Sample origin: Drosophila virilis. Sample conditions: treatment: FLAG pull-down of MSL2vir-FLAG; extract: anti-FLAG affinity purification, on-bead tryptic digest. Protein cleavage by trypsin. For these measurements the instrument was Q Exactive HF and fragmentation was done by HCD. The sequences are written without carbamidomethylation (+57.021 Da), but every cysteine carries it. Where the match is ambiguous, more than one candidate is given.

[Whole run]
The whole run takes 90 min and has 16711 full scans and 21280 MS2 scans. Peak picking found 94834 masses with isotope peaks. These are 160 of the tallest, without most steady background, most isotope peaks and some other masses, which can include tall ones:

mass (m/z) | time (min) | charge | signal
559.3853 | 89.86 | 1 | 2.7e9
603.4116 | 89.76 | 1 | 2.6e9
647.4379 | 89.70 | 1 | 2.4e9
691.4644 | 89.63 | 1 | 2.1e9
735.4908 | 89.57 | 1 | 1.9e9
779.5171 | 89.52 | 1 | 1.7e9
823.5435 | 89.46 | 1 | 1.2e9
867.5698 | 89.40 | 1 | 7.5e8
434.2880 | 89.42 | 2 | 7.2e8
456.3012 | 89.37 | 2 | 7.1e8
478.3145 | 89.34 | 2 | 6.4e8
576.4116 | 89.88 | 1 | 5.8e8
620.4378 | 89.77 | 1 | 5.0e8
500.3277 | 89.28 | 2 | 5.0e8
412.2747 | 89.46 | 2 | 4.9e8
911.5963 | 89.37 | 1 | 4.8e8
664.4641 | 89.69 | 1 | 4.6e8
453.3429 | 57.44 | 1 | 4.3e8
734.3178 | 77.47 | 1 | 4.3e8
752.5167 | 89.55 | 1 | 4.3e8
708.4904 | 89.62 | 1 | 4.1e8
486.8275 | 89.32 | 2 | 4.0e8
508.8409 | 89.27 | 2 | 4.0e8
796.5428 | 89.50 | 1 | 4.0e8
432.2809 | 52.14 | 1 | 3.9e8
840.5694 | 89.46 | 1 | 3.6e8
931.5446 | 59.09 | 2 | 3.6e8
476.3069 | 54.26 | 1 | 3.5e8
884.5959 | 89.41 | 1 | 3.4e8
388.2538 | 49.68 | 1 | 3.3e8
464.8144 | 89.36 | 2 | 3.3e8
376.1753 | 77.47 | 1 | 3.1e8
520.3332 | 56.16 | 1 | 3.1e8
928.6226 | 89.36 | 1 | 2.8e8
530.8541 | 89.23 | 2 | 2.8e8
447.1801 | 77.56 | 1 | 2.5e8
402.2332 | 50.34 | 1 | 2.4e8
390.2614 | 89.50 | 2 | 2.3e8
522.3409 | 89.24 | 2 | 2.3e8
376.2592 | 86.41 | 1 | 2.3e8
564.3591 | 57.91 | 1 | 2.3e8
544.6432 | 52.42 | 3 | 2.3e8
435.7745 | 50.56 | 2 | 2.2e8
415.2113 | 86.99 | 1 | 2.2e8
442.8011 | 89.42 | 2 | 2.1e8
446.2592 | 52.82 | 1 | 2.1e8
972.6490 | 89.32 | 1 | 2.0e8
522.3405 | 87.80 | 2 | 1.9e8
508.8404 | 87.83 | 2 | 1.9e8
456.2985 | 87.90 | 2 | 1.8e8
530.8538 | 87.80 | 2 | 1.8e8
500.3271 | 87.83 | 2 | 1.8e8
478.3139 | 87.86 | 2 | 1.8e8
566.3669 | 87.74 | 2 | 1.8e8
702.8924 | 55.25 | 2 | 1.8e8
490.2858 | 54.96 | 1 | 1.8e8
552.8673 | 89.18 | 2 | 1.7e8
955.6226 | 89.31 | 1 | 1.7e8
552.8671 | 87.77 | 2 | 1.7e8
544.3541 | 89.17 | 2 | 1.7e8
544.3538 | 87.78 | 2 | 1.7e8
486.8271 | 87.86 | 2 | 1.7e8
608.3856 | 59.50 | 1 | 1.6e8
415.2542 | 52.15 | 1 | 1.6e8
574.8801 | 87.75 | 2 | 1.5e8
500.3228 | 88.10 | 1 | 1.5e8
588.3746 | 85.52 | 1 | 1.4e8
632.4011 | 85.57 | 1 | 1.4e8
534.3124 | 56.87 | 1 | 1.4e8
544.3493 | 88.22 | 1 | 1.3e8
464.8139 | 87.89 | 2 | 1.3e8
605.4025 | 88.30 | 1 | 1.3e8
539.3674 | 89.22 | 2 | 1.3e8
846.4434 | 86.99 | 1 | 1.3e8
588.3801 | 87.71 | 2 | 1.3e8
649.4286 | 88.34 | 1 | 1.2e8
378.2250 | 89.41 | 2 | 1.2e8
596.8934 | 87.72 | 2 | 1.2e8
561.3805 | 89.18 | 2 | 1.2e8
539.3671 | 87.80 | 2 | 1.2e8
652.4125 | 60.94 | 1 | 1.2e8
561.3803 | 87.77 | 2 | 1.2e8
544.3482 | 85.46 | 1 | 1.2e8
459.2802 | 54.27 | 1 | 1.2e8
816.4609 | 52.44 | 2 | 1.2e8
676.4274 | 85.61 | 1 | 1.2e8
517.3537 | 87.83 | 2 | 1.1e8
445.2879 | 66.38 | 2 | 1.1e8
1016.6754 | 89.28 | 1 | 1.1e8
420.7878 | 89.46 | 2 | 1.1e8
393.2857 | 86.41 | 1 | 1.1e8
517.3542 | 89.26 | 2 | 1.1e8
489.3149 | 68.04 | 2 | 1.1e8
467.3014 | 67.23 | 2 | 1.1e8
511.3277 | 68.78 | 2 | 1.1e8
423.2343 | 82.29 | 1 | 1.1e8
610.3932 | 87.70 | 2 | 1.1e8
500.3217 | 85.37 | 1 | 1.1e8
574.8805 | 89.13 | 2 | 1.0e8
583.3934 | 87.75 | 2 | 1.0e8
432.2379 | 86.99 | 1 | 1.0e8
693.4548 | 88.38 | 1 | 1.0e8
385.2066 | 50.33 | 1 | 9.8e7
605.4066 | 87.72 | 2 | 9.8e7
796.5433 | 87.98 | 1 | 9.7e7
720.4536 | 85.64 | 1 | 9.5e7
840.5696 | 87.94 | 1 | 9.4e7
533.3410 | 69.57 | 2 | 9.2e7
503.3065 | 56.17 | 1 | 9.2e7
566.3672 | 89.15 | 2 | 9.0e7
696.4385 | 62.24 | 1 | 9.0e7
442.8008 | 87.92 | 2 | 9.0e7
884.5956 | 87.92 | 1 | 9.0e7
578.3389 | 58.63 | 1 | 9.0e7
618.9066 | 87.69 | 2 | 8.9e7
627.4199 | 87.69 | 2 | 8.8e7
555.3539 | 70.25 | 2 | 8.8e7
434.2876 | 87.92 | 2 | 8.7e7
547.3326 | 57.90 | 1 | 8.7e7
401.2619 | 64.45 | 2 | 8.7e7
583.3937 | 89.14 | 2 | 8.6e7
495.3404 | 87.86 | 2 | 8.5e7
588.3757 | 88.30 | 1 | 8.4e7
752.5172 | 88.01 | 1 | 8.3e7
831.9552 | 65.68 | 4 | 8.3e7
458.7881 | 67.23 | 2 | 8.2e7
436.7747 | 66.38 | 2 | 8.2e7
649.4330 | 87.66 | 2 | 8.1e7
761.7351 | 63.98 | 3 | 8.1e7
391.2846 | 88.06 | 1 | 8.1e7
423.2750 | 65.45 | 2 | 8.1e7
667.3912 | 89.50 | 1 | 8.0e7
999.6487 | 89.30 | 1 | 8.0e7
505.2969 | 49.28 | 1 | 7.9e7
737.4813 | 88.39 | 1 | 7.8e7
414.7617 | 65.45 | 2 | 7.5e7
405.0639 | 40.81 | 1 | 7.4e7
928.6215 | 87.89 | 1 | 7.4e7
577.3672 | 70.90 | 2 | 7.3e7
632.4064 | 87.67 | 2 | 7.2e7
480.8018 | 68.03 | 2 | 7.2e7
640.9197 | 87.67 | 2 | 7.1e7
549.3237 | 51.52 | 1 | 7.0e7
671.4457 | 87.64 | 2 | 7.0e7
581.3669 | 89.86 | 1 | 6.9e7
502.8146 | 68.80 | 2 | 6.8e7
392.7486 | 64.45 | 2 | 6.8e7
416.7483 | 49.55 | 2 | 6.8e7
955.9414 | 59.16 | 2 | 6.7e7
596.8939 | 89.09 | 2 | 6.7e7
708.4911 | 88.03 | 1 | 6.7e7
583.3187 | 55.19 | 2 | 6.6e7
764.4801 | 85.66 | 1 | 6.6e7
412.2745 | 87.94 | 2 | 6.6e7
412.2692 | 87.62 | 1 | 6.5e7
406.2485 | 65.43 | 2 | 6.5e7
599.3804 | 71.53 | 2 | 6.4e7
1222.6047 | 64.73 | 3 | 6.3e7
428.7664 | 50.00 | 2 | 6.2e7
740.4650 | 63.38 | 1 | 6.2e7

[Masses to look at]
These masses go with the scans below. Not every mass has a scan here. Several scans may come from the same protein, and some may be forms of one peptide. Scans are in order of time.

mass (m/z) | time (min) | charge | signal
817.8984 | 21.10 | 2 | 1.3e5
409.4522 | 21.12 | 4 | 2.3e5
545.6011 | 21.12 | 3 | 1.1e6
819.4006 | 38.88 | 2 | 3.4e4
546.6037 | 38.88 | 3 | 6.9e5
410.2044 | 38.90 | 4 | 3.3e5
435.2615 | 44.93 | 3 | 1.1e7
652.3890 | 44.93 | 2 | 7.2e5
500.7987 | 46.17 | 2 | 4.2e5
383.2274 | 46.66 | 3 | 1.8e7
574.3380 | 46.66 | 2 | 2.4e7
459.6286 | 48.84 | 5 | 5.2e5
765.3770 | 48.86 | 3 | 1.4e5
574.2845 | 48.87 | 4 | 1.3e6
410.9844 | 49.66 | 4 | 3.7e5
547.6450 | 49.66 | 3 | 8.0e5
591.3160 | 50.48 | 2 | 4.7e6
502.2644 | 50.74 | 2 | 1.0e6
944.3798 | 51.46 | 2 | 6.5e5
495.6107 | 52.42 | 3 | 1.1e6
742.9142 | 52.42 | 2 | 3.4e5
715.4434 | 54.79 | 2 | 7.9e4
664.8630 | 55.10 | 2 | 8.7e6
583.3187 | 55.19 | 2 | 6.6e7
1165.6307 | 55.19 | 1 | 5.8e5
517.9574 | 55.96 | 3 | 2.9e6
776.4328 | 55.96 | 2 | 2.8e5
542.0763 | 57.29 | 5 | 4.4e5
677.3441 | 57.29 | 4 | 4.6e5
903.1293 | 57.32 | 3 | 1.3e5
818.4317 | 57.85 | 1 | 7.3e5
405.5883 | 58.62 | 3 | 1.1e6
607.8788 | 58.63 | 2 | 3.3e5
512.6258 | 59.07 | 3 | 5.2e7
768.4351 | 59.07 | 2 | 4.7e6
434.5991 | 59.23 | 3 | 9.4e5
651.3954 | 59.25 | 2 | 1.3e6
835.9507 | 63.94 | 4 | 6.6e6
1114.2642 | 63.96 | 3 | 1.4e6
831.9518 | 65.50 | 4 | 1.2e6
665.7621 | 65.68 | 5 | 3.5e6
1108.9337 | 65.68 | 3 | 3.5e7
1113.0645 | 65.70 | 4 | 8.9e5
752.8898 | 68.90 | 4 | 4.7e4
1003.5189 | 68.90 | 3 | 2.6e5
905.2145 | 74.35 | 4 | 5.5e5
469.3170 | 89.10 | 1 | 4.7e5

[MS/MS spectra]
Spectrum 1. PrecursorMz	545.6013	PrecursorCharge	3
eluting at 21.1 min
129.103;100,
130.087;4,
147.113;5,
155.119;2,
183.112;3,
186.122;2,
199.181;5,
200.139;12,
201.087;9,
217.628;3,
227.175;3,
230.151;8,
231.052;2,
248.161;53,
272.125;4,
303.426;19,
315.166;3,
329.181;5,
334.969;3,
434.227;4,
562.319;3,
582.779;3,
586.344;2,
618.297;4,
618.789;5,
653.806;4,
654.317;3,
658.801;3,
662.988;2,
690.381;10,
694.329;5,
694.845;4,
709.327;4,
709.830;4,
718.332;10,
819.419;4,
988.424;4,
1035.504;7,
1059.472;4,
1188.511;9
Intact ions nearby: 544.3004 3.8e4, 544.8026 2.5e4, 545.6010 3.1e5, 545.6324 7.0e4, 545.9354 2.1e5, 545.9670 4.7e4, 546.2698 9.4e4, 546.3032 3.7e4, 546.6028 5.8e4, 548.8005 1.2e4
Peak annotations:
147.11 y1
248.16 y2
434.23 y4
562.32 y5
690.38 y7
819.42 y8
1035.50 y10
582.78 y11++
618.30 y12++
653.81 y13++
718.33 y14++
200.14 b2
329.18 b3
694.33 b14++
129.10 y1-H2O
130.09 y1-NH3
230.15 y2-H2O
709.33 y14-H2O++
709.83 y14-NH3++
183.11 b2-NH3
201.09 int EA
272.13 int EAA
315.17 int KAD
Top hit: AKEAAESEEGAKADTK
Conf.: 99%
From: Large ribosomal subunit protein eL13 (Dvir\GJ17923, B4M9F1)

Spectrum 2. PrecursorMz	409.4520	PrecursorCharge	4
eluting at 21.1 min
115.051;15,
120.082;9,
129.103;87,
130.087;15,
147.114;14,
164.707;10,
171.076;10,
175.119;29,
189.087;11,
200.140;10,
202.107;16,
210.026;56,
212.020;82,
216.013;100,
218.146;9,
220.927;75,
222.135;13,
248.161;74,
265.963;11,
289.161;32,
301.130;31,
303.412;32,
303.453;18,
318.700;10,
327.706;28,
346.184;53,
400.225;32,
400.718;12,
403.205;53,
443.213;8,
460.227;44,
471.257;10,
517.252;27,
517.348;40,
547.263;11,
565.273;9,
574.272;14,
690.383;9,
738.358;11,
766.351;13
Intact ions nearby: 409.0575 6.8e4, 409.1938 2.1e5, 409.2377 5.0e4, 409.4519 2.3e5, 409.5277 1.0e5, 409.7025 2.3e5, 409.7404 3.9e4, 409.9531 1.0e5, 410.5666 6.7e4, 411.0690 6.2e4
The same neutral mass as scan 1, at another charge and at about the same time. The peaks in common include that scan's b2, y1, y2 and y7.
Peak annotations:
147.11 y1
248.16 y2
690.38 y7
200.14 b2
400.23 b4
471.26 b5
129.10 y1-H2O
130.09 y1-NH3
Top hit: AKEAAESEEGAKADTK
Conf.: 90%
From: Large ribosomal subunit protein eL13 (Dvir\GJ17923, B4M9F1)

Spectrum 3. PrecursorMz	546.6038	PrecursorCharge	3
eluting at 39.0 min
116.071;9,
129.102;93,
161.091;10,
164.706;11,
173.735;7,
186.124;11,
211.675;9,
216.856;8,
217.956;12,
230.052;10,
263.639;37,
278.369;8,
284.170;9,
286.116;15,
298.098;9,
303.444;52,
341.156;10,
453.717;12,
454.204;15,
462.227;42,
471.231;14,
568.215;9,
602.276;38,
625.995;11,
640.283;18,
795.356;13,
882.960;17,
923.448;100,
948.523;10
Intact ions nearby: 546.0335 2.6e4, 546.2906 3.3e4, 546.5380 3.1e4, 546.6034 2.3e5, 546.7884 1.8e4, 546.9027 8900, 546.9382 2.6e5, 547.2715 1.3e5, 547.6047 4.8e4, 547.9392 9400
Peak annotations:
284.17 y2
923.45 y7
462.23 y7++
186.12 b2
471.23 b5
602.28 b6
129.10 y1-H2O
453.72 y7-NH3++
454.20 b5-NH3
286.12 int GNN
640.28 int PNQHY
Top hit: GKGNNMIPNQHYHK
Conf.: 90%
From: Large ribosomal subunit protein eL13 (Dvir\GJ17923, B4M9F1)

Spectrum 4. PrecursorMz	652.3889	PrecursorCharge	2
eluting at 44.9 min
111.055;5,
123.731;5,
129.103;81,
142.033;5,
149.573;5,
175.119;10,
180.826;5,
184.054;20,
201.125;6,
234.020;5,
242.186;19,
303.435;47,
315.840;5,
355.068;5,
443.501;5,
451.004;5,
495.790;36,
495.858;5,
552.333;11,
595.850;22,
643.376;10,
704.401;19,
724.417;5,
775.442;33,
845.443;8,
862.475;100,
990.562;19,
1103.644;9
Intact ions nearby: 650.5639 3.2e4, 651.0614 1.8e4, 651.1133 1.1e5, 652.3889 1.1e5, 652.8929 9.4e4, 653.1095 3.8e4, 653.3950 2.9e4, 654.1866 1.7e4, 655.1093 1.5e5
Peak annotations:
175.12 y1
704.40 y6
775.44 y7
862.48 y8
990.56 y9
495.79 y9++
1103.64 y10
552.33 y10++
595.85 y11++
201.13 b2
845.44 y8-NH3
643.38 parent-H2O++
242.19 int LK
Top hit: LSLKSASNLSKR
Conf.: 99%
From: Msl-2, isoform A (Dvir\msl-2, B4LSG7)

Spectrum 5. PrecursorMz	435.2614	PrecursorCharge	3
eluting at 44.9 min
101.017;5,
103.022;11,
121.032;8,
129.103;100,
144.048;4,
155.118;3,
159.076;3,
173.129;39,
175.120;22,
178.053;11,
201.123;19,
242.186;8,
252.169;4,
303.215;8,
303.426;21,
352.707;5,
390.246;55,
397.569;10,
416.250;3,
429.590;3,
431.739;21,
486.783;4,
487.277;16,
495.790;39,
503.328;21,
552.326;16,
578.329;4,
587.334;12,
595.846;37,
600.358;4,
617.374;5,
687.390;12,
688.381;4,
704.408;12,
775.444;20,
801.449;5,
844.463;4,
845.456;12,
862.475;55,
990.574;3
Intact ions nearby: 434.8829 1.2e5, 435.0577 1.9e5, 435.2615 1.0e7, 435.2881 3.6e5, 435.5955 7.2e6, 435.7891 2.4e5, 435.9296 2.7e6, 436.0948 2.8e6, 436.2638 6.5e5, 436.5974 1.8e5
Same neutral mass as scan 4, at another charge and at about the same time. Recurring here: scan 4's y1, y6, y7, y8, y9, y9++, y10++ and y11++.
Peak annotations:
175.12 y1
303.22 y2
390.25 y3
503.33 y4
252.17 y4++
617.37 y5
704.41 y6
352.71 y6++
775.44 y7
862.48 y8
431.74 y8++
990.57 y9
495.79 y9++
552.33 y10++
595.85 y11++
397.57 y11+++
201.12 b2
801.45 b8
844.46 y8-H2O
845.46 y8-NH3
486.78 y9-H2O++
487.28 y9-NH3++
587.33 y11-NH3++
173.13 a2
429.59 parent-NH3+++
159.08 int SA
242.19 int LK
416.25 int SLKS
Top hit: LSLKSASNLSKR
Conf.: 99%
From: Msl-2, isoform A (Dvir\msl-2, B4LSG7)

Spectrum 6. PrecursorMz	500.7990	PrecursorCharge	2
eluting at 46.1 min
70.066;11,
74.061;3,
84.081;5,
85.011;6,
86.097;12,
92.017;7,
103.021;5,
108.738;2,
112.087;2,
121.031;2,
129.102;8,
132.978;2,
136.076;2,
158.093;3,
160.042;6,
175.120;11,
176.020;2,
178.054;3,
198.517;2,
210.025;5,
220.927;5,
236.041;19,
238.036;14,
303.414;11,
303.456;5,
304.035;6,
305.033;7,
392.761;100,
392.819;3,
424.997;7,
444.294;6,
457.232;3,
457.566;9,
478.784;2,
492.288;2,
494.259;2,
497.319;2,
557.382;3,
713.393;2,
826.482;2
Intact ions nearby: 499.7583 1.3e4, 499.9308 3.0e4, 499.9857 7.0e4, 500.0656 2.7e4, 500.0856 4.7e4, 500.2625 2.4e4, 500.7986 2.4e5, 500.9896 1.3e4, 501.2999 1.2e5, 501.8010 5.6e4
Peak annotations:
175.12 y1
444.29 y4
557.38 y5
392.76 y7++
713.39 b7
826.48 b8
158.09 y1-NH3
74.06 a1
492.29 parent-NH3++
86.10 Imm-L/I
112.09 Imm-R-NH3
Top hit: TDARLVGIR
Conf.: 80%
From: Large ribosomal subunit protein eL13 (Dvir\GJ17923, B4M9F1), if the peptide is right

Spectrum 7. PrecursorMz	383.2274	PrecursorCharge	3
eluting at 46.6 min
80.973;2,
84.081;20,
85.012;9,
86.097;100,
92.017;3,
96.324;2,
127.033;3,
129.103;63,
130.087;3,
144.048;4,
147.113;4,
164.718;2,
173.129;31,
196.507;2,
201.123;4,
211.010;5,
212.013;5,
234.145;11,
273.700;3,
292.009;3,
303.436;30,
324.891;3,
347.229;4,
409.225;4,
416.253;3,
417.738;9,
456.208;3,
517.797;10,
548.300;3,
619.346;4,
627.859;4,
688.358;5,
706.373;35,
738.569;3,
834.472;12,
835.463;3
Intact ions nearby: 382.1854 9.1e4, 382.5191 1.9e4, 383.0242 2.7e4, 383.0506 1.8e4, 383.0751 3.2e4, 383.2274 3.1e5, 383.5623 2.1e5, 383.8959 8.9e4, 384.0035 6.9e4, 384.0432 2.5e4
Against scan 5, the neutral mass is about 156.10 Da lighter. Shared peaks include scan 5's b2. Moved by the same mass: that scan's y2 to 147.11 (y1 here), y3 to 234.15 (y2 here), y4 to 347.23 (y3 here), y6 to 548.30 (y5 here), y7 to 619.35 (y6 here).
Peak annotations:
147.11 y1
234.15 y2
347.23 y3
548.30 y5
619.35 y6
706.37 y7
834.47 y8
417.74 y8++
517.80 y10++
201.12 b2
129.10 y1-H2O
130.09 y1-NH3
688.36 y7-H2O
409.23 y8-NH3++
173.13 a2
416.25 int SLKS
84.08 Imm-K-NH3
86.10 Imm-L/I
Top hit: LSLKSASNLSK
Conf.: 99%
From: Msl-2, isoform A (Dvir\msl-2, B4LSG7)

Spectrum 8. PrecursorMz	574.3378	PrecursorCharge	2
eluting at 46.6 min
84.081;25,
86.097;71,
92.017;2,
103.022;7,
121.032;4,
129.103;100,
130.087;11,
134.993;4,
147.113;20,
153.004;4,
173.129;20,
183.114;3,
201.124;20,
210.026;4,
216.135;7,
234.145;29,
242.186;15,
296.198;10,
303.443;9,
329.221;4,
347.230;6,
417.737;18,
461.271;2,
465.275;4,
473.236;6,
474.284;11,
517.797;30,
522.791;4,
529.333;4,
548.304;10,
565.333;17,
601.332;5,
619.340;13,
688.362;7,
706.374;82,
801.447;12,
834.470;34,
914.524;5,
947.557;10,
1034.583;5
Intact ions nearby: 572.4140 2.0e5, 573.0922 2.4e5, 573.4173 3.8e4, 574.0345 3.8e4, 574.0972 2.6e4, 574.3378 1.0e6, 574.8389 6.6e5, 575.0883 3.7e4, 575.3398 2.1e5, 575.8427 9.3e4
The same neutral mass as scan 7, at another charge and at about the same time. Recurring here: scan 7's y2, y3, y5, y6, y7, y8, y8++ and y10++.
Peak annotations:
147.11 y1
234.15 y2
347.23 y3
461.27 y4
548.30 y5
619.34 y6
706.37 y7
834.47 y8
417.74 y8++
947.56 y9
474.28 y9++
1034.58 y10
517.80 y10++
201.12 b2
529.33 b5
801.45 b8
914.52 b9
129.10 y1-H2O
130.09 y1-NH3
216.14 y2-H2O
329.22 y3-H2O
601.33 y6-H2O
688.36 y7-H2O
465.28 y9-H2O++
183.11 b2-H2O
296.20 b3-H2O
173.13 a2
565.33 parent-H2O++
242.19 int LK
84.08 Imm-K-NH3
86.10 Imm-L/I
Top hit: LSLKSASNLSK
Conf.: 99%
From: Msl-2, isoform A (Dvir\msl-2, B4LSG7)

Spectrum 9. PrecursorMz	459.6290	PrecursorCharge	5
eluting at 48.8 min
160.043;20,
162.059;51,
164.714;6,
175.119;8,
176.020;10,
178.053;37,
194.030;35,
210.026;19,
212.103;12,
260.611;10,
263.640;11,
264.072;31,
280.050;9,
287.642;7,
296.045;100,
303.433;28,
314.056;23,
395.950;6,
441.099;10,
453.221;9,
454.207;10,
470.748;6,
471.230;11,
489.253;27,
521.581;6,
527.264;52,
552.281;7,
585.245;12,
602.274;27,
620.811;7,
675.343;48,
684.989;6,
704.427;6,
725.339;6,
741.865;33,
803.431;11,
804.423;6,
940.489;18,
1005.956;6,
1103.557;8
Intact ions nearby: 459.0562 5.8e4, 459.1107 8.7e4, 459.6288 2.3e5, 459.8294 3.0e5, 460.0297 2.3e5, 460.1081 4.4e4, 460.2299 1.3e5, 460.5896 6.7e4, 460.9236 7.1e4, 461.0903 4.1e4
Compared with scan 3, the neutral mass is about 656.32 Da heavier. Shared peaks include scan 3's b5 and b6. Shifted by that mass: that scan's y2 to 940.49 (y6 here).
Peak annotations:
175.12 y1
489.25 y3
675.34 y4
803.43 y5
940.49 y6
470.75 y6++
1103.56 y7
552.28 y7++
620.81 y8++
741.87 y10++
527.26 y11+++
471.23 b5
602.27 b6
453.22 b5-H2O
454.21 b5-NH3
585.25 b6-NH3
Top hit: GKGNNMIPNQHYHKWWQR
Conf.: 99%
From: Large ribosomal subunit protein eL13 (Dvir\GJ17923, B4M9F1)

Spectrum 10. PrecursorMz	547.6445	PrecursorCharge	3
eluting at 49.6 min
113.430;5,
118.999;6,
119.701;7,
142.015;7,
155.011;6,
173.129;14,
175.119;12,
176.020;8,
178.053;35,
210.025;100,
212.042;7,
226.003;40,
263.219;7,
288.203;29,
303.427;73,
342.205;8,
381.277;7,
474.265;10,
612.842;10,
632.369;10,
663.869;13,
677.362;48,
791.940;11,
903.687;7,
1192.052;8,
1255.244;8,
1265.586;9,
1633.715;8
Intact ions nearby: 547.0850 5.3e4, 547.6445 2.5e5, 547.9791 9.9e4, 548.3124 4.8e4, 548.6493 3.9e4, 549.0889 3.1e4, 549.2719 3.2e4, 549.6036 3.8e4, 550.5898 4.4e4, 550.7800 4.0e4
Peak annotations:
175.12 y1
288.20 y2
474.27 y4
342.21 b5++
612.84 b11++
677.36 b12++
Top hit: RRIQELNSGIGELR
Conf.: 90%
From: Msl-2, isoform A (Dvir\msl-2, B4LSG7)

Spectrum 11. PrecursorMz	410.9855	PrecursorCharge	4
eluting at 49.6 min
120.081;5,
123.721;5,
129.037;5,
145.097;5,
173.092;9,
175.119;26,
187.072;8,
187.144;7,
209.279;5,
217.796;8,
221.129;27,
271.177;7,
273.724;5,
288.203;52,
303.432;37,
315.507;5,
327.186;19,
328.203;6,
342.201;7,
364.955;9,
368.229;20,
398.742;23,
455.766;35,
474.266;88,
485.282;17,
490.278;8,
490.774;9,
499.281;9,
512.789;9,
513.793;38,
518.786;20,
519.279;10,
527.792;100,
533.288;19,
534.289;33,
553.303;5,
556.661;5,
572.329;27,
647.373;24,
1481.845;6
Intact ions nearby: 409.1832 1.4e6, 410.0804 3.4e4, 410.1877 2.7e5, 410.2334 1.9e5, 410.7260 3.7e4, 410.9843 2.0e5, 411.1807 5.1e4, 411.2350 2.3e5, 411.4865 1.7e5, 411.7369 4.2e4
The same neutral mass as scan 10, in a different charge state and at about the same time. Shared peaks include scan 10's b5++, y1, y2 and y4.
Peak annotations:
175.12 y1
288.20 y2
474.27 y4
342.20 b5++
398.74 b6++
455.77 b7++
499.28 b8++
527.79 b9++
271.18 y2-NH3
490.28 b8-H2O++
518.79 b9-H2O++
519.28 b9-NH3++
187.07 int GE
Top hit: RRIQELNSGIGELR
Conf.: 99%
From: Msl-2, isoform A (Dvir\msl-2, B4LSG7)

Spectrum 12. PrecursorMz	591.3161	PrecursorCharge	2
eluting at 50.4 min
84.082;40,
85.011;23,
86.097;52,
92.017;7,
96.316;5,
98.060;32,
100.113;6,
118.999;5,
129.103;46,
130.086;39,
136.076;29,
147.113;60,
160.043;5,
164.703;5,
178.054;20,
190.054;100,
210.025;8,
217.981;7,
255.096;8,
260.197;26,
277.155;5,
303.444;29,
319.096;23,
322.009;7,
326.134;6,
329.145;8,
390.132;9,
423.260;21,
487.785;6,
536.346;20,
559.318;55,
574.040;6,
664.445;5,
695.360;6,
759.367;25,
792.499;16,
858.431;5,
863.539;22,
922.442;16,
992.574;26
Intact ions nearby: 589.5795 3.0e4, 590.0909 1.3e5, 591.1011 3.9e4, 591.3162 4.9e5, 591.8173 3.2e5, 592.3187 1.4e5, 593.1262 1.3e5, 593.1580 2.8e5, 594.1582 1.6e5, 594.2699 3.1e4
Peak annotations:
147.11 y1
260.20 y2
423.26 y3
536.35 y4
664.45 y5
792.50 y6
863.54 y7
992.57 y8
190.05 b1
319.10 b2
390.13 b3
759.37 b6
922.44 b7
129.10 y1-H2O
130.09 y1-NH3
487.79 y8-H2O++
255.10 b2-CH4SO
326.13 b3-CH4SO
559.32 parent-CH4SO++
277.16 int LY
329.15 int EAQ
84.08 Imm-K-NH3
86.10 Imm-L/I
136.08 Imm-Y
Top hit: [Acetyl]-M[Oxidation]EAQKLYIK
Conf.: 99%
From: Msl-2, isoform A (Dvir\msl-2, B4LSG7)

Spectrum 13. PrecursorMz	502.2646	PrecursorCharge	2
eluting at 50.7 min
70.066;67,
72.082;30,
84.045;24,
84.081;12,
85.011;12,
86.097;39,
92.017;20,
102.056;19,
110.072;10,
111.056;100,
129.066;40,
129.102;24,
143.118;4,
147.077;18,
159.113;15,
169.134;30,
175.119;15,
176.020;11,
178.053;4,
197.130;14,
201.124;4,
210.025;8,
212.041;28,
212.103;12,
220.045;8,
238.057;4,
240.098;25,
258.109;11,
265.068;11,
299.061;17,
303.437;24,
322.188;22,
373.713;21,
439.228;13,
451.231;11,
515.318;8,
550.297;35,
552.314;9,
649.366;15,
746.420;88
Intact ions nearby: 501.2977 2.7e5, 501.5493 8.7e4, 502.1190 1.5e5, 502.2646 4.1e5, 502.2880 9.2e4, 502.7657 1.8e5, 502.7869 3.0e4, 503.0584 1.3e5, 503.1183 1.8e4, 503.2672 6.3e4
Peak annotations:
175.12 y1
322.19 y2
451.23 y3
550.30 y4
649.37 y5
746.42 y6
373.71 y6++
258.11 b2
240.10 b2-H2O
102.06 a1
169.13 int PV-CO
197.13 int PV
70.07 Imm-P
72.08 Imm-V
84.05 Imm-E-H2O
Top hit: EQPVVEFR
Conf.: 99%
From: Large ribosomal subunit protein eL13 (Dvir\GJ17923, B4M9F1)

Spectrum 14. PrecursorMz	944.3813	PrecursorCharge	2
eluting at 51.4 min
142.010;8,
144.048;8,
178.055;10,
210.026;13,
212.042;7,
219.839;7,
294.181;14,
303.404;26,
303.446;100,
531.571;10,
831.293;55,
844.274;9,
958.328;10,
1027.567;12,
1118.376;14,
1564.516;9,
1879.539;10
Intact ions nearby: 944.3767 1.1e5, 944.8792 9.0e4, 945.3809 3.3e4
Peak annotations:
294.18 y2
958.33 y7
1118.38 y8
1564.52 y12
831.29 y13++
Top hit: LLPSCAQCNDCCDFK
Conf.: 90%
From: Msl-2, isoform A (Dvir\msl-2, B4LSG7)

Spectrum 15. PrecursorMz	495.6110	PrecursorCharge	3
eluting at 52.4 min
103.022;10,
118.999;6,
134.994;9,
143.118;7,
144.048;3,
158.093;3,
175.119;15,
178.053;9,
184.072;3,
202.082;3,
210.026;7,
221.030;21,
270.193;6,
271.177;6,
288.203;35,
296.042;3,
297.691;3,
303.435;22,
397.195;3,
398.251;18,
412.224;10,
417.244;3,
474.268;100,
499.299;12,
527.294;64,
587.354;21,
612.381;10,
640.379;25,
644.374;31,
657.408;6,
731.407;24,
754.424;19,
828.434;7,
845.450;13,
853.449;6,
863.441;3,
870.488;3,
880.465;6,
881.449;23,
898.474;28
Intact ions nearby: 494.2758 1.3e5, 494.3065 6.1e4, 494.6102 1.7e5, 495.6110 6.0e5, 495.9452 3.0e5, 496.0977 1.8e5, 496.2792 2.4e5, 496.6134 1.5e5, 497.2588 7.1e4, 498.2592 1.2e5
Compared with scan 10, the neutral mass is about 156.10 Da lighter. Shared peaks include that scan's y1, y2 and y4.
Peak annotations:
175.12 y1
288.20 y2
417.24 y3
474.27 y4
587.35 y5
644.37 y6
731.41 y7
845.45 y8
270.19 b2
398.25 b3
527.29 b4
640.38 b5
754.42 b6
898.47 b8
158.09 y1-NH3
271.18 y2-NH3
412.22 b7-H2O++
880.47 b8-H2O
881.45 b8-NH3
499.30 a4
612.38 a5
184.07 int NS-H2O
202.08 int NS
Top hit: RIQELNSGIGELR
Conf.: 99%
From: Msl-2, isoform A (Dvir\msl-2, B4LSG7)

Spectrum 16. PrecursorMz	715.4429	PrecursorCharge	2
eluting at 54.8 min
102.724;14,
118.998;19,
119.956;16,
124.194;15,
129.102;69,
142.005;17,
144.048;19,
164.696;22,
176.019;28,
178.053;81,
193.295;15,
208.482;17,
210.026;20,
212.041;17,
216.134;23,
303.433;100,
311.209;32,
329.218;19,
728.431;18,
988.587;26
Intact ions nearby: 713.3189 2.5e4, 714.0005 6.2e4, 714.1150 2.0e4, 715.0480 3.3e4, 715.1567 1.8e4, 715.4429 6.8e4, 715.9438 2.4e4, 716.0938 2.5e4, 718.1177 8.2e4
Peak annotations:
728.43 y6
988.59 y8
216.13 b2
329.22 b3
129.10 y1-H2O
311.21 b3-H2O
Top hit: SKLILFPINEKK
Conf.: 90%
From: Large ribosomal subunit protein eL13 (Dvir\GJ17923, B4M9F1)

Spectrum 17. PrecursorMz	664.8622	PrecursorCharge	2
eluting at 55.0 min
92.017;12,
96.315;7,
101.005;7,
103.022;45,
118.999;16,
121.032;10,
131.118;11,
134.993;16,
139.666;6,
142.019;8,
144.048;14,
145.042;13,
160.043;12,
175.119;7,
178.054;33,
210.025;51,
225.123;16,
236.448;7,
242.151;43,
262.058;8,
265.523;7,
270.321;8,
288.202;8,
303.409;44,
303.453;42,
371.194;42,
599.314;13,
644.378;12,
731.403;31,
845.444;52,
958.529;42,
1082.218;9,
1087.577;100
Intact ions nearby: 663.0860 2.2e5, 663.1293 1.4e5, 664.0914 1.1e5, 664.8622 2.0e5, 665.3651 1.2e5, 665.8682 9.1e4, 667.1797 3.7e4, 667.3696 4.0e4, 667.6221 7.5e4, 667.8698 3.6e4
Compared with scan 15, this peptide measures about 156.10 Da lighter. The peaks in common include that scan's y1, y2, y6, y7 and y8. Shifted by that mass: that scan's b3 to 242.15 (b2 here), b4 to 371.19 (b3 here).
Peak annotations:
175.12 y1
288.20 y2
644.38 y6
731.40 y7
845.44 y8
958.53 y9
1087.58 y10
242.15 b2
371.19 b3
599.31 y11-H2O++
225.12 b2-NH3
Top hit: IQELNSGIGELR
Conf.: 99%
From: Msl-2, isoform A (Dvir\msl-2, B4LSG7)

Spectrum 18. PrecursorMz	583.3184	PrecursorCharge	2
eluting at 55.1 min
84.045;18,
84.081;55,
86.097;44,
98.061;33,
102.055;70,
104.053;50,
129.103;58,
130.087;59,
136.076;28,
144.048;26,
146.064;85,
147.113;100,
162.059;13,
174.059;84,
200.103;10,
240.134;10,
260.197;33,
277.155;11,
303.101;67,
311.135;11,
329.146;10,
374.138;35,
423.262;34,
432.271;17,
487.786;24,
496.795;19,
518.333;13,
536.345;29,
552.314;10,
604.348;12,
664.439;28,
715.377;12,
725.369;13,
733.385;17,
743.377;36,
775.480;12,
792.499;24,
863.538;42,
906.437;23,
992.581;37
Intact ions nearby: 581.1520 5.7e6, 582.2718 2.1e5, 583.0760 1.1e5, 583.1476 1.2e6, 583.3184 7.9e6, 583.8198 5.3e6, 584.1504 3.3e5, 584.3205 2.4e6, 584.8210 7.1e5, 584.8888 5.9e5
Compared with scan 12, the neutral mass is about 16.00 Da lighter. The peaks in common include that scan's y1, y2, y3, y4, y5, y6, y7 and y8. Shifted by that mass: scan 12's b1 to 174.06, b2 to 303.10, b3 to 374.14, b6 to 743.38, b7 to 906.44.
Peak annotations:
147.11 y1
260.20 y2
423.26 y3
536.35 y4
664.44 y5
792.50 y6
863.54 y7
432.27 y7++
992.58 y8
496.80 y8++
174.06 b1
303.10 b2
374.14 b3
743.38 b6
906.44 b7
129.10 y1-H2O
130.09 y1-NH3
518.33 y4-H2O
487.79 y8-H2O++
725.37 b6-H2O
146.06 a1
715.38 a6
200.10 int AQ
277.16 int LY
311.14 int EAQ-H2O
329.15 int EAQ
84.05 Imm-E-H2O
84.08 Imm-K-NH3
86.10 Imm-L/I
102.06 Imm-E
104.05 Imm-M
136.08 Imm-Y
Top hit: [Acetyl]-MEAQKLYIK
Conf.: 99%
From: Msl-2, isoform A (Dvir\msl-2, B4LSG7)

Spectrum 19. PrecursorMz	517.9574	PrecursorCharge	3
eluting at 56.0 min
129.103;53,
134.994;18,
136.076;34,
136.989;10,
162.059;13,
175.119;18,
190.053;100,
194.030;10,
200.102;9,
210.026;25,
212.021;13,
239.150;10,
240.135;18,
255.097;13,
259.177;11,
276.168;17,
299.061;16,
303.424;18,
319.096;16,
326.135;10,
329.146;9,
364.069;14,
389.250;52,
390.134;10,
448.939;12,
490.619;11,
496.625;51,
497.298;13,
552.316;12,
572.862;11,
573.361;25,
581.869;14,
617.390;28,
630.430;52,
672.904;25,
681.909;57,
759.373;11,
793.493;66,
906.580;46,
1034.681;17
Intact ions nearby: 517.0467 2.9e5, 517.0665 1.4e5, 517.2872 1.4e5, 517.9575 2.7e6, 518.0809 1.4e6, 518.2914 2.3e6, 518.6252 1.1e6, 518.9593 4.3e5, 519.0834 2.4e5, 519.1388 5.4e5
Compared with scan 12, the neutral mass is about 370.23 Da heavier. The peaks in common include that scan's b1, b2, b3 and b6. Moved by the same mass: scan 12's y2 to 630.43 (y5 here), y3 to 793.49 (y6 here), y4 to 906.58 (y7 here), y5 to 1034.68 (y8 here).
Peak annotations:
175.12 y1
276.17 y2
389.25 y3
259.18 y4++
630.43 y5
793.49 y6
906.58 y7
1034.68 y8
581.87 y9++
617.39 y10++
681.91 y11++
190.05 b1
319.10 b2
390.13 b3
759.37 b6
572.86 y9-H2O++
573.36 y9-NH3++
672.90 y11-H2O++
255.10 b2-CH4SO
326.14 b3-CH4SO
162.06 a1
496.63 parent-CH4SO+++
200.10 int AQ
329.15 int EAQ
136.08 Imm-Y
Top hit: [Acetyl]-M[Oxidation]EAQKLYIKITR
Conf.: 99%
From: Msl-2, isoform A (Dvir\msl-2, B4LSG7)

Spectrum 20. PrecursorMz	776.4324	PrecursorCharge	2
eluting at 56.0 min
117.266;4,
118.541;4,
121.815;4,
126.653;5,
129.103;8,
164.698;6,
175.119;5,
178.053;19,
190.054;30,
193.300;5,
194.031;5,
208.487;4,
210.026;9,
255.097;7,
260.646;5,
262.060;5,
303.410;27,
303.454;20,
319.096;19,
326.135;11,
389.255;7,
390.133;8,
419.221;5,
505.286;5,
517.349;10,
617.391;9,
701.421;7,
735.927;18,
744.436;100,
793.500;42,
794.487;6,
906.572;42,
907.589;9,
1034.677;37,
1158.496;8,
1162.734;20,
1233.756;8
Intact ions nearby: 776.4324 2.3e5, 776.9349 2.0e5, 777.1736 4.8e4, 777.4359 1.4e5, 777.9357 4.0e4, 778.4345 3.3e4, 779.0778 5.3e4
The same neutral mass as scan 19, in a different charge state and at about the same time. Recurring here: scan 19's b2, b3, y1, y3, y6, y7, y8 and y10++.
Peak annotations:
175.12 y1
389.26 y3
517.35 y4
793.50 y6
906.57 y7
1034.68 y8
1162.73 y9
1233.76 y10
617.39 y10++
190.05 b1
319.10 b2
390.13 b3
255.10 b2-CH4SO
326.14 b3-CH4SO
744.44 parent-CH4SO++
Top hit: [Acetyl]-M[Oxidation]EAQKLYIKITR
Conf.: 99%
From: Msl-2, isoform A (Dvir\msl-2, B4LSG7)

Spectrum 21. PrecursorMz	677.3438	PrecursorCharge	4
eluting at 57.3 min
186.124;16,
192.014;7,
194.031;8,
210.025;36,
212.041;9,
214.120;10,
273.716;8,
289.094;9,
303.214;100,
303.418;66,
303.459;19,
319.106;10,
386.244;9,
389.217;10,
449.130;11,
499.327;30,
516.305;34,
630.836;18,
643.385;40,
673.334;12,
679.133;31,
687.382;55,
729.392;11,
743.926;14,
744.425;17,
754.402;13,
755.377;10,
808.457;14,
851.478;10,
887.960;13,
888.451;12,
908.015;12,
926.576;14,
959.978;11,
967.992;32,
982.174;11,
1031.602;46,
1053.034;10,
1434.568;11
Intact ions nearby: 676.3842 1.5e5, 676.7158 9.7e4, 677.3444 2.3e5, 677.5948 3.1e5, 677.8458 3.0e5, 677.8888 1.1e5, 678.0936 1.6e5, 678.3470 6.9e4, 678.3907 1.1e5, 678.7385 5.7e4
Peak annotations:
303.21 y2
643.39 y5
386.24 y6++
1031.60 y8
516.31 y8++
630.84 y10++
687.38 y11++
743.93 y12++
887.96 y14++
967.99 y15++
1053.03 y17++
673.33 b6
754.40 b7-H2O
755.38 b7-NH3
319.11 int SCA
389.22 int PYK
449.13 int CCQ
729.39 int PYKPKD
744.43 y12++ isotope
Top hit: QLLSCAVCCQLLNDPYKPKDKR
Conf.: 99%
From: Msl-2, isoform A (Dvir\msl-2, B4LSG7)

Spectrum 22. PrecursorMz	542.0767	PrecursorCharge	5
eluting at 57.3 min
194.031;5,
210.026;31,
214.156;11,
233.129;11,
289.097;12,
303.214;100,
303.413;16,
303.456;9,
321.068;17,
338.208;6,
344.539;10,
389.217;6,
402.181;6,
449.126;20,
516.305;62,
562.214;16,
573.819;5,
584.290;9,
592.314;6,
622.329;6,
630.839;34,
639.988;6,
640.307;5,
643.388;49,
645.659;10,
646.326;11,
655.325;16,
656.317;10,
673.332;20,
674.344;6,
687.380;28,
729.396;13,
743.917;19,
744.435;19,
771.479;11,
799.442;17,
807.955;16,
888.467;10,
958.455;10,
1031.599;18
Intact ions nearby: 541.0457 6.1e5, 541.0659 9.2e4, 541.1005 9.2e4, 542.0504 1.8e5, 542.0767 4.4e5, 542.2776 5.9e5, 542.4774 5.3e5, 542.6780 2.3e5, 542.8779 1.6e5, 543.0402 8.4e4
The same neutral mass as scan 21, in a different charge state and at about the same time. Recurring here: scan 21's b6, y2, y5, y8, y8++, y10++, y11++ and y12++.
Peak annotations:
303.21 y2
643.39 y5
771.48 y6
1031.60 y8
516.31 y8++
344.54 y8+++
573.82 y9++
630.84 y10++
687.38 y11++
743.92 y12++
807.96 y13++
592.31 y14+++
645.66 y15+++
673.33 b6
622.33 y10-NH3++
799.44 y13-NH3++
338.21 b3-NH3
584.29 b5-H2O
655.33 b6-H2O
656.32 b6-NH3
214.16 a2
289.10 int CQ
321.07 int CC
389.22 int PYK
402.18 int CQL
449.13 int CCQ
562.21 int CCQL
729.40 int PYKPKD
Top hit: QLLSCAVCCQLLNDPYKPKDKR
Conf.: 99%
From: Msl-2, isoform A (Dvir\msl-2, B4LSG7)

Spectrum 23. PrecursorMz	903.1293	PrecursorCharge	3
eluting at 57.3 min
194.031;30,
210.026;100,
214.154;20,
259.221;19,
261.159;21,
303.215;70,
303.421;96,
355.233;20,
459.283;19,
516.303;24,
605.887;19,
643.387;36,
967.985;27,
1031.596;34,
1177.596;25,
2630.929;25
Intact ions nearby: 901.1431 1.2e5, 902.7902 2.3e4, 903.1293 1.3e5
Peak annotations:
303.22 y2
643.39 y5
1031.60 y8
516.30 y8++
967.99 y15++
355.23 b3
214.15 a2
Top hit: QLLSCAVCCQLLNDPYKPKDKR picked at isotope +1
Conf.: 60%
From: Msl-2, isoform A (Dvir\msl-2, B4LSG7), if the peptide is right

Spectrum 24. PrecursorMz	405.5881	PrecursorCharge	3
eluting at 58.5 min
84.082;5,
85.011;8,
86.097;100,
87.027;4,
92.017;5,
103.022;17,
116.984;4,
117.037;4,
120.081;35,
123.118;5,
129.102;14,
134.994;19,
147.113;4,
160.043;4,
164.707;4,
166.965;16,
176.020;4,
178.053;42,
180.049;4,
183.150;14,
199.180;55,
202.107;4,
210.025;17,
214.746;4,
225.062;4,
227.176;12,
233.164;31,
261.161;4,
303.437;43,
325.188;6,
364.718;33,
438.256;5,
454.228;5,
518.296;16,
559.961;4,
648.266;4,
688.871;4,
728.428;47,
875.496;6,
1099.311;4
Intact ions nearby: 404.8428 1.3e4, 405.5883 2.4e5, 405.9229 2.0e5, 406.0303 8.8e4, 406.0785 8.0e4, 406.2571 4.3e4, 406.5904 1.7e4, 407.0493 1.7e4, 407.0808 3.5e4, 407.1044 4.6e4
Peak annotations:
147.11 y1
518.30 y4
728.43 y6
364.72 y6++
875.50 y7
438.26 y7++
227.18 b2
129.10 y1-H2O
199.18 a2
233.16 int LF-CO
261.16 int LF
325.19 int PIN
454.23 int PINE
84.08 Imm-K-NH3
86.10 Imm-L/I
120.08 Imm-F
Top hit: LILFPINEKK
Conf.: 98%
From: Large ribosomal subunit protein eL13 (Dvir\GJ17923, B4M9F1)

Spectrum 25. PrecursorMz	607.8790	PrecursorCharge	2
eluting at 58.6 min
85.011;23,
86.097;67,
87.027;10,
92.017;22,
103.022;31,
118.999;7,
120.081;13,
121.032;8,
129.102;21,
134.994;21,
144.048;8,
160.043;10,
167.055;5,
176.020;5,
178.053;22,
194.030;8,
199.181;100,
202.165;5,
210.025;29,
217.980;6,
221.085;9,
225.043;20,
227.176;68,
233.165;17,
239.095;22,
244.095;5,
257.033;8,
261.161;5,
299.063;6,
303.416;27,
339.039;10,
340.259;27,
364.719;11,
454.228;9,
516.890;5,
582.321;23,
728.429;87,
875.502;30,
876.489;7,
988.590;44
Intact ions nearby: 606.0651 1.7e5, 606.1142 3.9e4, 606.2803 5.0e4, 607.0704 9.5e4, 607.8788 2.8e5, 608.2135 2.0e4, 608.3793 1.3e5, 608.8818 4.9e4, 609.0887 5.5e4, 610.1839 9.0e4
Same neutral mass as scan 24, in a different charge state and at about the same time. Recurring here: scan 24's b2, y6, y6++ and y7.
Peak annotations:
728.43 y6
364.72 y6++
875.50 y7
988.59 y8
227.18 b2
340.26 b3
129.10 y1-H2O
199.18 a2
233.17 int LF-CO
244.10 int NE
261.16 int LF
454.23 int PINE
86.10 Imm-L/I
120.08 Imm-F
Top hit: LILFPINEKK
Conf.: 90%
From: Large ribosomal subunit protein eL13 (Dvir\GJ17923, B4M9F1)

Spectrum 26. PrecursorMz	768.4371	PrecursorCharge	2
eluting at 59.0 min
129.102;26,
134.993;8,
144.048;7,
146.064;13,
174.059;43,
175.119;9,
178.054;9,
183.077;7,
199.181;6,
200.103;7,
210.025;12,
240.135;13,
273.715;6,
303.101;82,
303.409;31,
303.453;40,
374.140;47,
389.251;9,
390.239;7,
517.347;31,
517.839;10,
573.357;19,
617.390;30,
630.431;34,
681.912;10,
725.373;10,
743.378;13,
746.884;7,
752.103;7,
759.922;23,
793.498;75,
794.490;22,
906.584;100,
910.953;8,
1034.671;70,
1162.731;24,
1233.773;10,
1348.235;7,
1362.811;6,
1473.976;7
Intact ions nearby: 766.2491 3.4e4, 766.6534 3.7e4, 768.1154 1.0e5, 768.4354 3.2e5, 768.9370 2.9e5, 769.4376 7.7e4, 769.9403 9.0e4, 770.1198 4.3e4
Compared with scan 20, this peptide measures about 15.99 Da lighter. Recurring here: that scan's y3, y4, y6, y7, y8, y9, y10 and y10++. Shifted by that mass: scan 20's b1 to 174.06, b2 to 303.10, b3 to 374.14.
Peak annotations:
175.12 y1
389.25 y3
517.35 y4
630.43 y5
793.50 y6
906.58 y7
1034.67 y8
517.84 y8++
1162.73 y9
1233.77 y10
617.39 y10++
1362.81 y11
681.91 y11++
174.06 b1
303.10 b2
374.14 b3
743.38 b6
573.36 y9-NH3++
725.37 b6-H2O
146.06 a1
759.92 parent-NH3++
200.10 int AQ
390.24 int LYI
Top hit: [Acetyl]-MEAQKLYIKITR
Conf.: 99%
From: Msl-2, isoform A (Dvir\msl-2, B4LSG7)

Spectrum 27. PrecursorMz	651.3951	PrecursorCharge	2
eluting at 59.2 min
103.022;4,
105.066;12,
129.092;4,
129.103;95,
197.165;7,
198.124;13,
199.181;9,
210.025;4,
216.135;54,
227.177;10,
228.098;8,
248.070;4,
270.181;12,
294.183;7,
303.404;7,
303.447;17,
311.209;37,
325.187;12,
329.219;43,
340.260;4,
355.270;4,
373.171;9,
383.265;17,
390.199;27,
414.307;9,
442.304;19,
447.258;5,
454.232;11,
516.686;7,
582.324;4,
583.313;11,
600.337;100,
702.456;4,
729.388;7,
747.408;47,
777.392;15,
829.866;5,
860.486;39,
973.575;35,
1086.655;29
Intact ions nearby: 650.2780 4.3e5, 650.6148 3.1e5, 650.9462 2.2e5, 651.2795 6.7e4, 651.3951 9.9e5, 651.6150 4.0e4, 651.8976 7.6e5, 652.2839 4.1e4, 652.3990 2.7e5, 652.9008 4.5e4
Compared with scan 16, the neutral mass is about 128.10 Da lighter. The peaks in common include scan 16's b2 and b3. Shifted by that mass: scan 16's y6 to 600.34 (y5 here), y8 to 860.49 (y7 here).
Peak annotations:
390.20 y3
600.34 y5
747.41 y6
860.49 y7
973.58 y8
1086.66 y9
216.14 b2
329.22 b3
442.30 b4
702.46 b6
129.10 y1-H2O
373.17 y3-NH3
582.32 y5-H2O
583.31 y5-NH3
729.39 y6-H2O
198.12 b2-H2O
311.21 b3-H2O
414.31 a4
199.18 int LI-CO
227.18 int LI
325.19 int PIN
340.26 int LIL
355.27 int KLI
454.23 int PINE
Top hit: SKLILFPINEK
Conf.: 99%
From: Large ribosomal subunit protein eL13 (Dvir\GJ17923, B4M9F1)

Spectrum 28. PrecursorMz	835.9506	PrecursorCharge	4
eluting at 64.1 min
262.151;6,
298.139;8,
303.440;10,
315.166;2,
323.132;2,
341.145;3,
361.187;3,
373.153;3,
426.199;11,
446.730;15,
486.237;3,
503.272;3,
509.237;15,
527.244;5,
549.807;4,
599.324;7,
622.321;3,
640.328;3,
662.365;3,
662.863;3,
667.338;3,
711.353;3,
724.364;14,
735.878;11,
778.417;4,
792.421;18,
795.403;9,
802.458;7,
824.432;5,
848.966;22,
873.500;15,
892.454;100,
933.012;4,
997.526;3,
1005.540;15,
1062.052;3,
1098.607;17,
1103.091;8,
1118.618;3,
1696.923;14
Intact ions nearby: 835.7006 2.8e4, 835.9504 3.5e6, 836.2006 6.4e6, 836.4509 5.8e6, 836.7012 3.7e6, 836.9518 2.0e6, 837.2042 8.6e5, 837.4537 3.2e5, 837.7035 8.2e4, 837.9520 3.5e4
Peak annotations:
262.15 y2
667.34 y5
724.36 y6
795.40 y7
892.45 y8
446.73 y8++
1005.54 y9
503.27 y9++
1118.62 y10
802.46 b7
873.50 b8
1098.61 b10
549.81 b10++
662.37 b12++
735.88 b13++
792.42 b14++
1696.92 b15
848.97 b15++
933.01 b17++
997.53 b18++
1103.09 b20-H2O++
298.14 int PAE
373.15 int PQM[Oxidation]
426.20 int PAEQ
486.24 int PQM[Oxidation]L
527.24 int PAEQT
599.32 int PQM[Oxidation]LI
640.33 int PAEQTL
711.35 int PQPQM[Oxidation]L
662.86 b12++ isotope
Top hit: ILTHSHIAPQPQM[Oxidation]LIPAEQTLLPAGYIESR
Conf.: 99%
From: Msl-2, isoform A (Dvir\msl-2, B4LSG7)

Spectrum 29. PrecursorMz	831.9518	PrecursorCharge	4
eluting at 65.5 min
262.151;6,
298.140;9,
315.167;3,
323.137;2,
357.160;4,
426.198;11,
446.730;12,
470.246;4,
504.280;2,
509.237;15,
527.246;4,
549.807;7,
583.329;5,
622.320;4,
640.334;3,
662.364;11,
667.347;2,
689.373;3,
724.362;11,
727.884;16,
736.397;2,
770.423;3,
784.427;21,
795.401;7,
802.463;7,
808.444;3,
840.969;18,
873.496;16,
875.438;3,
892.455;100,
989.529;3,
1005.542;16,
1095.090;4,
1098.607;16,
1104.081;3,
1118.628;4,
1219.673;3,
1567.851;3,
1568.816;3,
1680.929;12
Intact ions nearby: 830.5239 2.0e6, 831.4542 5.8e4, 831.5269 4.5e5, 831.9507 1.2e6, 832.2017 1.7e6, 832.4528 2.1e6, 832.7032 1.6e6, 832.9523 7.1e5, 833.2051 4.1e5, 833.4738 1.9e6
Relative to scan 28, the neutral mass is about 16.00 Da lighter. Recurring here: scan 28's y2, y5, y6, y7, y8, y8++, y9 and y10. Moved by the same mass, divided by the ion's charge: that scan's b13++ to 727.88, b14++ to 784.43, b15 to 1680.93, b15++ to 840.97, b18++ to 989.53.
Peak annotations:
262.15 y2
504.28 y4
667.35 y5
724.36 y6
795.40 y7
892.46 y8
446.73 y8++
1005.54 y9
1118.63 y10
1219.67 y11
689.37 b6
802.46 b7
873.50 b8
1098.61 b10
549.81 b10++
662.36 b12++
727.88 b13++
1567.85 b14
784.43 b14++
1680.93 b15
840.97 b15++
989.53 b18++
1104.08 b20++
736.40 b20+++
875.44 y8-NH3
1095.09 b20-H2O++
298.14 int PAE
357.16 int PQM
426.20 int PAEQ
470.25 int PQML
527.25 int PAEQT
583.33 int PQMLI
640.33 int PAEQTL
Top hit: ILTHSHIAPQPQMLIPAEQTLLPAGYIESR
Conf.: 99%
From: Msl-2, isoform A (Dvir\msl-2, B4LSG7)

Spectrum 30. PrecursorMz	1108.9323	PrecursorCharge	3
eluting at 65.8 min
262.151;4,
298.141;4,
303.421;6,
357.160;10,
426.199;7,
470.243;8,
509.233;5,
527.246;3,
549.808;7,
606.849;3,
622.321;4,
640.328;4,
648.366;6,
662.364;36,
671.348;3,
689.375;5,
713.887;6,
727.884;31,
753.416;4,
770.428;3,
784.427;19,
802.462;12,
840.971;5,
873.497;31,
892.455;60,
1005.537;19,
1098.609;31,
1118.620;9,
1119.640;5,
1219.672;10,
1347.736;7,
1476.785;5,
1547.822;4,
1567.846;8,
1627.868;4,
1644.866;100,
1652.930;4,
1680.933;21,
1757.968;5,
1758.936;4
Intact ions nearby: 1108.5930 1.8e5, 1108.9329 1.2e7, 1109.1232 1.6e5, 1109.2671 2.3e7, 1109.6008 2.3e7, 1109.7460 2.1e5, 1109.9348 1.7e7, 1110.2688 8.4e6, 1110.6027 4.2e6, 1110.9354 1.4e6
The same neutral mass as scan 29, at another charge and at about the same time. Shared peaks include scan 29's b14++, b15, b15++, y2, y8, y9, y10 and y11.
Peak annotations:
262.15 y2
892.46 y8
1005.54 y9
1118.62 y10
1219.67 y11
1347.74 y12
1476.79 y13
1547.82 y14
1644.87 y15
689.38 b6
802.46 b7
873.50 b8
1098.61 b10
549.81 b10++
662.36 b12++
727.88 b13++
1567.85 b14
784.43 b14++
1680.93 b15
840.97 b15++
1652.93 a15
298.14 int PAE
357.16 int PQM
426.20 int PAEQ
470.24 int PQML
527.25 int PAEQT
640.33 int PAEQTL
Top hit: ILTHSHIAPQPQMLIPAEQTLLPAGYIESR
Conf.: 99%
From: Msl-2, isoform A (Dvir\msl-2, B4LSG7)

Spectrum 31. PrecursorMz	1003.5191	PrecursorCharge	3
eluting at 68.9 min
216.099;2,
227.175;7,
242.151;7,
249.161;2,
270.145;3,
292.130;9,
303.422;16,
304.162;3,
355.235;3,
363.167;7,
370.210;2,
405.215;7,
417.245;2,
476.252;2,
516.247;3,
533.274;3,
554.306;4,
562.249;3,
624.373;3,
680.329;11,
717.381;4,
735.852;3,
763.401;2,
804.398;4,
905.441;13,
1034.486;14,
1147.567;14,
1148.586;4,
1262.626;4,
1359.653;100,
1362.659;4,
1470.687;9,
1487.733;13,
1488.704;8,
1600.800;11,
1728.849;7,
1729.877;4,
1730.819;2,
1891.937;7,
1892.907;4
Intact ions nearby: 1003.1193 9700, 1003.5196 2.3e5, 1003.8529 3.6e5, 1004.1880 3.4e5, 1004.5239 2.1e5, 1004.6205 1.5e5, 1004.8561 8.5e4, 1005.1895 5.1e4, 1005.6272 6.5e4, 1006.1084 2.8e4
Peak annotations:
304.16 y2
417.25 y3
554.31 y4
717.38 y5
804.40 y6
905.44 y7
1034.49 y8
1147.57 y9
1262.63 y10
1359.65 y11
680.33 y11++
1487.73 y12
1600.80 y13
1728.85 y14
1891.94 y15
227.18 b2
355.24 b3
1470.69 y12-NH3
735.85 y12-NH3++
624.37 b6-H2O
216.10 int QS
242.15 int LQ
292.13 int YQ
363.17 int YAQ
370.21 int QLQ
405.22 int QLY
476.25 int LYAQ
533.27 int QLYQ
Top hit: LLQSSLYAQLYQLQPDIETSYHIER
Conf.: 99%
From: Msl-2, isoform A (Dvir\msl-2, B4LSG7)

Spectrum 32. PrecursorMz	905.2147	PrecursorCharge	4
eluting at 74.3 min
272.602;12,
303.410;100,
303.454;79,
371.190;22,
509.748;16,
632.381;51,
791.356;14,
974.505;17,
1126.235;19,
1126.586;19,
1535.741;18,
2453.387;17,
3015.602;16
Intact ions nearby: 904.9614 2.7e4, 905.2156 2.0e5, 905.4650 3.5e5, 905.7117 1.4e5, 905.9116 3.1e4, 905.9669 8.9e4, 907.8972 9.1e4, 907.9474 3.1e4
Peak annotations:
632.38 y5
1535.74 y12
371.19 b3
Top hit: IQELNSGIGELRQLLSCAVCCQLLNDPYKPK picked at isotope +1
Conf.: 55%
From: Msl-2, isoform A (Dvir\msl-2, B4LSG7), if the peptide is right

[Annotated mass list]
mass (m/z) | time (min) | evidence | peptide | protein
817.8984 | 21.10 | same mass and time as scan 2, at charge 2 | AKEAAESEEGAKADTK | Large ribosomal subunit protein eL13 (B4M9F1)
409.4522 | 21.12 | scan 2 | AKEAAESEEGAKADTK | Large ribosomal subunit protein eL13 (B4M9F1)
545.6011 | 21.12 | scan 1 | AKEAAESEEGAKADTK | Large ribosomal subunit protein eL13 (B4M9F1)
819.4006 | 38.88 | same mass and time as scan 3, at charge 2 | GKGNNMIPNQHYHK | Large ribosomal subunit protein eL13 (B4M9F1)
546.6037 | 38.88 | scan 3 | GKGNNMIPNQHYHK | Large ribosomal subunit protein eL13 (B4M9F1)
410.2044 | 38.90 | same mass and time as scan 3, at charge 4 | GKGNNMIPNQHYHK | Large ribosomal subunit protein eL13 (B4M9F1)
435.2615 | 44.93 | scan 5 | LSLKSASNLSKR | Dvir\msl-2
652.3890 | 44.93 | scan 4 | LSLKSASNLSKR | Dvir\msl-2
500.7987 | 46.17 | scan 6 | TDARLVGIR (uncertain) | Large ribosomal subunit protein eL13 (B4M9F1), if the peptide is right
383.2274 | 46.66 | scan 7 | LSLKSASNLSK | Dvir\msl-2
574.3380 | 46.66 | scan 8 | LSLKSASNLSK | Dvir\msl-2
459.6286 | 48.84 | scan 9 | GKGNNMIPNQHYHKWWQR | Large ribosomal subunit protein eL13 (B4M9F1)
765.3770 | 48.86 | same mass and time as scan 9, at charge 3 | GKGNNMIPNQHYHKWWQR | Large ribosomal subunit protein eL13 (B4M9F1)
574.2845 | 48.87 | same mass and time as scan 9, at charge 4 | GKGNNMIPNQHYHKWWQR | Large ribosomal subunit protein eL13 (B4M9F1)
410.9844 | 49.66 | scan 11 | RRIQELNSGIGELR | Dvir\msl-2
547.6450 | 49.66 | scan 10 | RRIQELNSGIGELR | Dvir\msl-2
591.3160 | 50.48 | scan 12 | [Acetyl]-M[Oxidation]EAQKLYIK | Dvir\msl-2
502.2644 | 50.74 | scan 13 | EQPVVEFR | Large ribosomal subunit protein eL13 (B4M9F1)
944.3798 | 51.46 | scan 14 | LLPSCAQCNDCCDFK | Dvir\msl-2
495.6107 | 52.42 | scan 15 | RIQELNSGIGELR | Dvir\msl-2
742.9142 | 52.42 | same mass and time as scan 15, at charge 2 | RIQELNSGIGELR | Dvir\msl-2
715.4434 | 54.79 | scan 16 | SKLILFPINEKK | Large ribosomal subunit protein eL13 (B4M9F1)
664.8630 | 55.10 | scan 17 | IQELNSGIGELR | Dvir\msl-2
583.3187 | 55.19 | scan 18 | [Acetyl]-MEAQKLYIK | Dvir\msl-2
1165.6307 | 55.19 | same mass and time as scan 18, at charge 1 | [Acetyl]-MEAQKLYIK | Dvir\msl-2
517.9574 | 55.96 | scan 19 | [Acetyl]-M[Oxidation]EAQKLYIKITR | Dvir\msl-2
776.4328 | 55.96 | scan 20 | [Acetyl]-M[Oxidation]EAQKLYIKITR | Dvir\msl-2
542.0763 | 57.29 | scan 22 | QLLSCAVCCQLLNDPYKPKDKR | Dvir\msl-2
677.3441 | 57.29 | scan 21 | QLLSCAVCCQLLNDPYKPKDKR | Dvir\msl-2
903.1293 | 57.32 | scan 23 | QLLSCAVCCQLLNDPYKPKDKR picked at isotope +1 (uncertain) | Dvir\msl-2, if the peptide is right
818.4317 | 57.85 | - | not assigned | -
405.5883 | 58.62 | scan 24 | LILFPINEKK | Large ribosomal subunit protein eL13 (B4M9F1)
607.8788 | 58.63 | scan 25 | LILFPINEKK | Large ribosomal subunit protein eL13 (B4M9F1)
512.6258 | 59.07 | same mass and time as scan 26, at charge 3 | [Acetyl]-MEAQKLYIKITR | Dvir\msl-2
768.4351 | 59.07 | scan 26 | [Acetyl]-MEAQKLYIKITR | Dvir\msl-2
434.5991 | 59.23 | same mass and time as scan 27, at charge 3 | SKLILFPINEK | Large ribosomal subunit protein eL13 (B4M9F1)
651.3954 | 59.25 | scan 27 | SKLILFPINEK | Large ribosomal subunit protein eL13 (B4M9F1)
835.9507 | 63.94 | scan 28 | ILTHSHIAPQPQM[Oxidation]LIPAEQTLLPAGYIESR | Dvir\msl-2
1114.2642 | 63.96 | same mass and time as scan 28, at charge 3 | ILTHSHIAPQPQM[Oxidation]LIPAEQTLLPAGYIESR | Dvir\msl-2
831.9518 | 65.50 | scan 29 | ILTHSHIAPQPQMLIPAEQTLLPAGYIESR | Dvir\msl-2
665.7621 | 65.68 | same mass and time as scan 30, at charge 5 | ILTHSHIAPQPQMLIPAEQTLLPAGYIESR | Dvir\msl-2
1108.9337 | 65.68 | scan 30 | ILTHSHIAPQPQMLIPAEQTLLPAGYIESR | Dvir\msl-2
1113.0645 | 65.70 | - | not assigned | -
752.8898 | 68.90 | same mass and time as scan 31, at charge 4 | LLQSSLYAQLYQLQPDIETSYHIER | Dvir\msl-2
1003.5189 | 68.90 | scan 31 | LLQSSLYAQLYQLQPDIETSYHIER | Dvir\msl-2
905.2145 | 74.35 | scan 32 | IQELNSGIGELRQLLSCAVCCQLLNDPYKPK picked at isotope +1 (uncertain) | Dvir\msl-2, if the peptide is right
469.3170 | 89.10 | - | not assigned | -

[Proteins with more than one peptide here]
- Scans 1, 2, 3, 9, 13, 16, 24, 25 and 27: 7 peptides of Large ribosomal subunit protein eL13 (Dvir\GJ17923, B4M9F1). These scans cover residues 2-19, 121-132, 159-166 and 198-213 of its 217 residues. Scan 6 may belong here too.
- Scans 4, 5, 7, 8, 10, 11, 12, 14, 15, 17, 18, 19, 20, 21, 22, 26, 28, 29, 30 and 31: 11 peptides of Msl-2, isoform A (Dvir\msl-2, B4LSG7). These scans cover residues 1-59, 75-89, 111-135 and 235-264 of its 812 residues. Scans 23 and 32 may belong here too.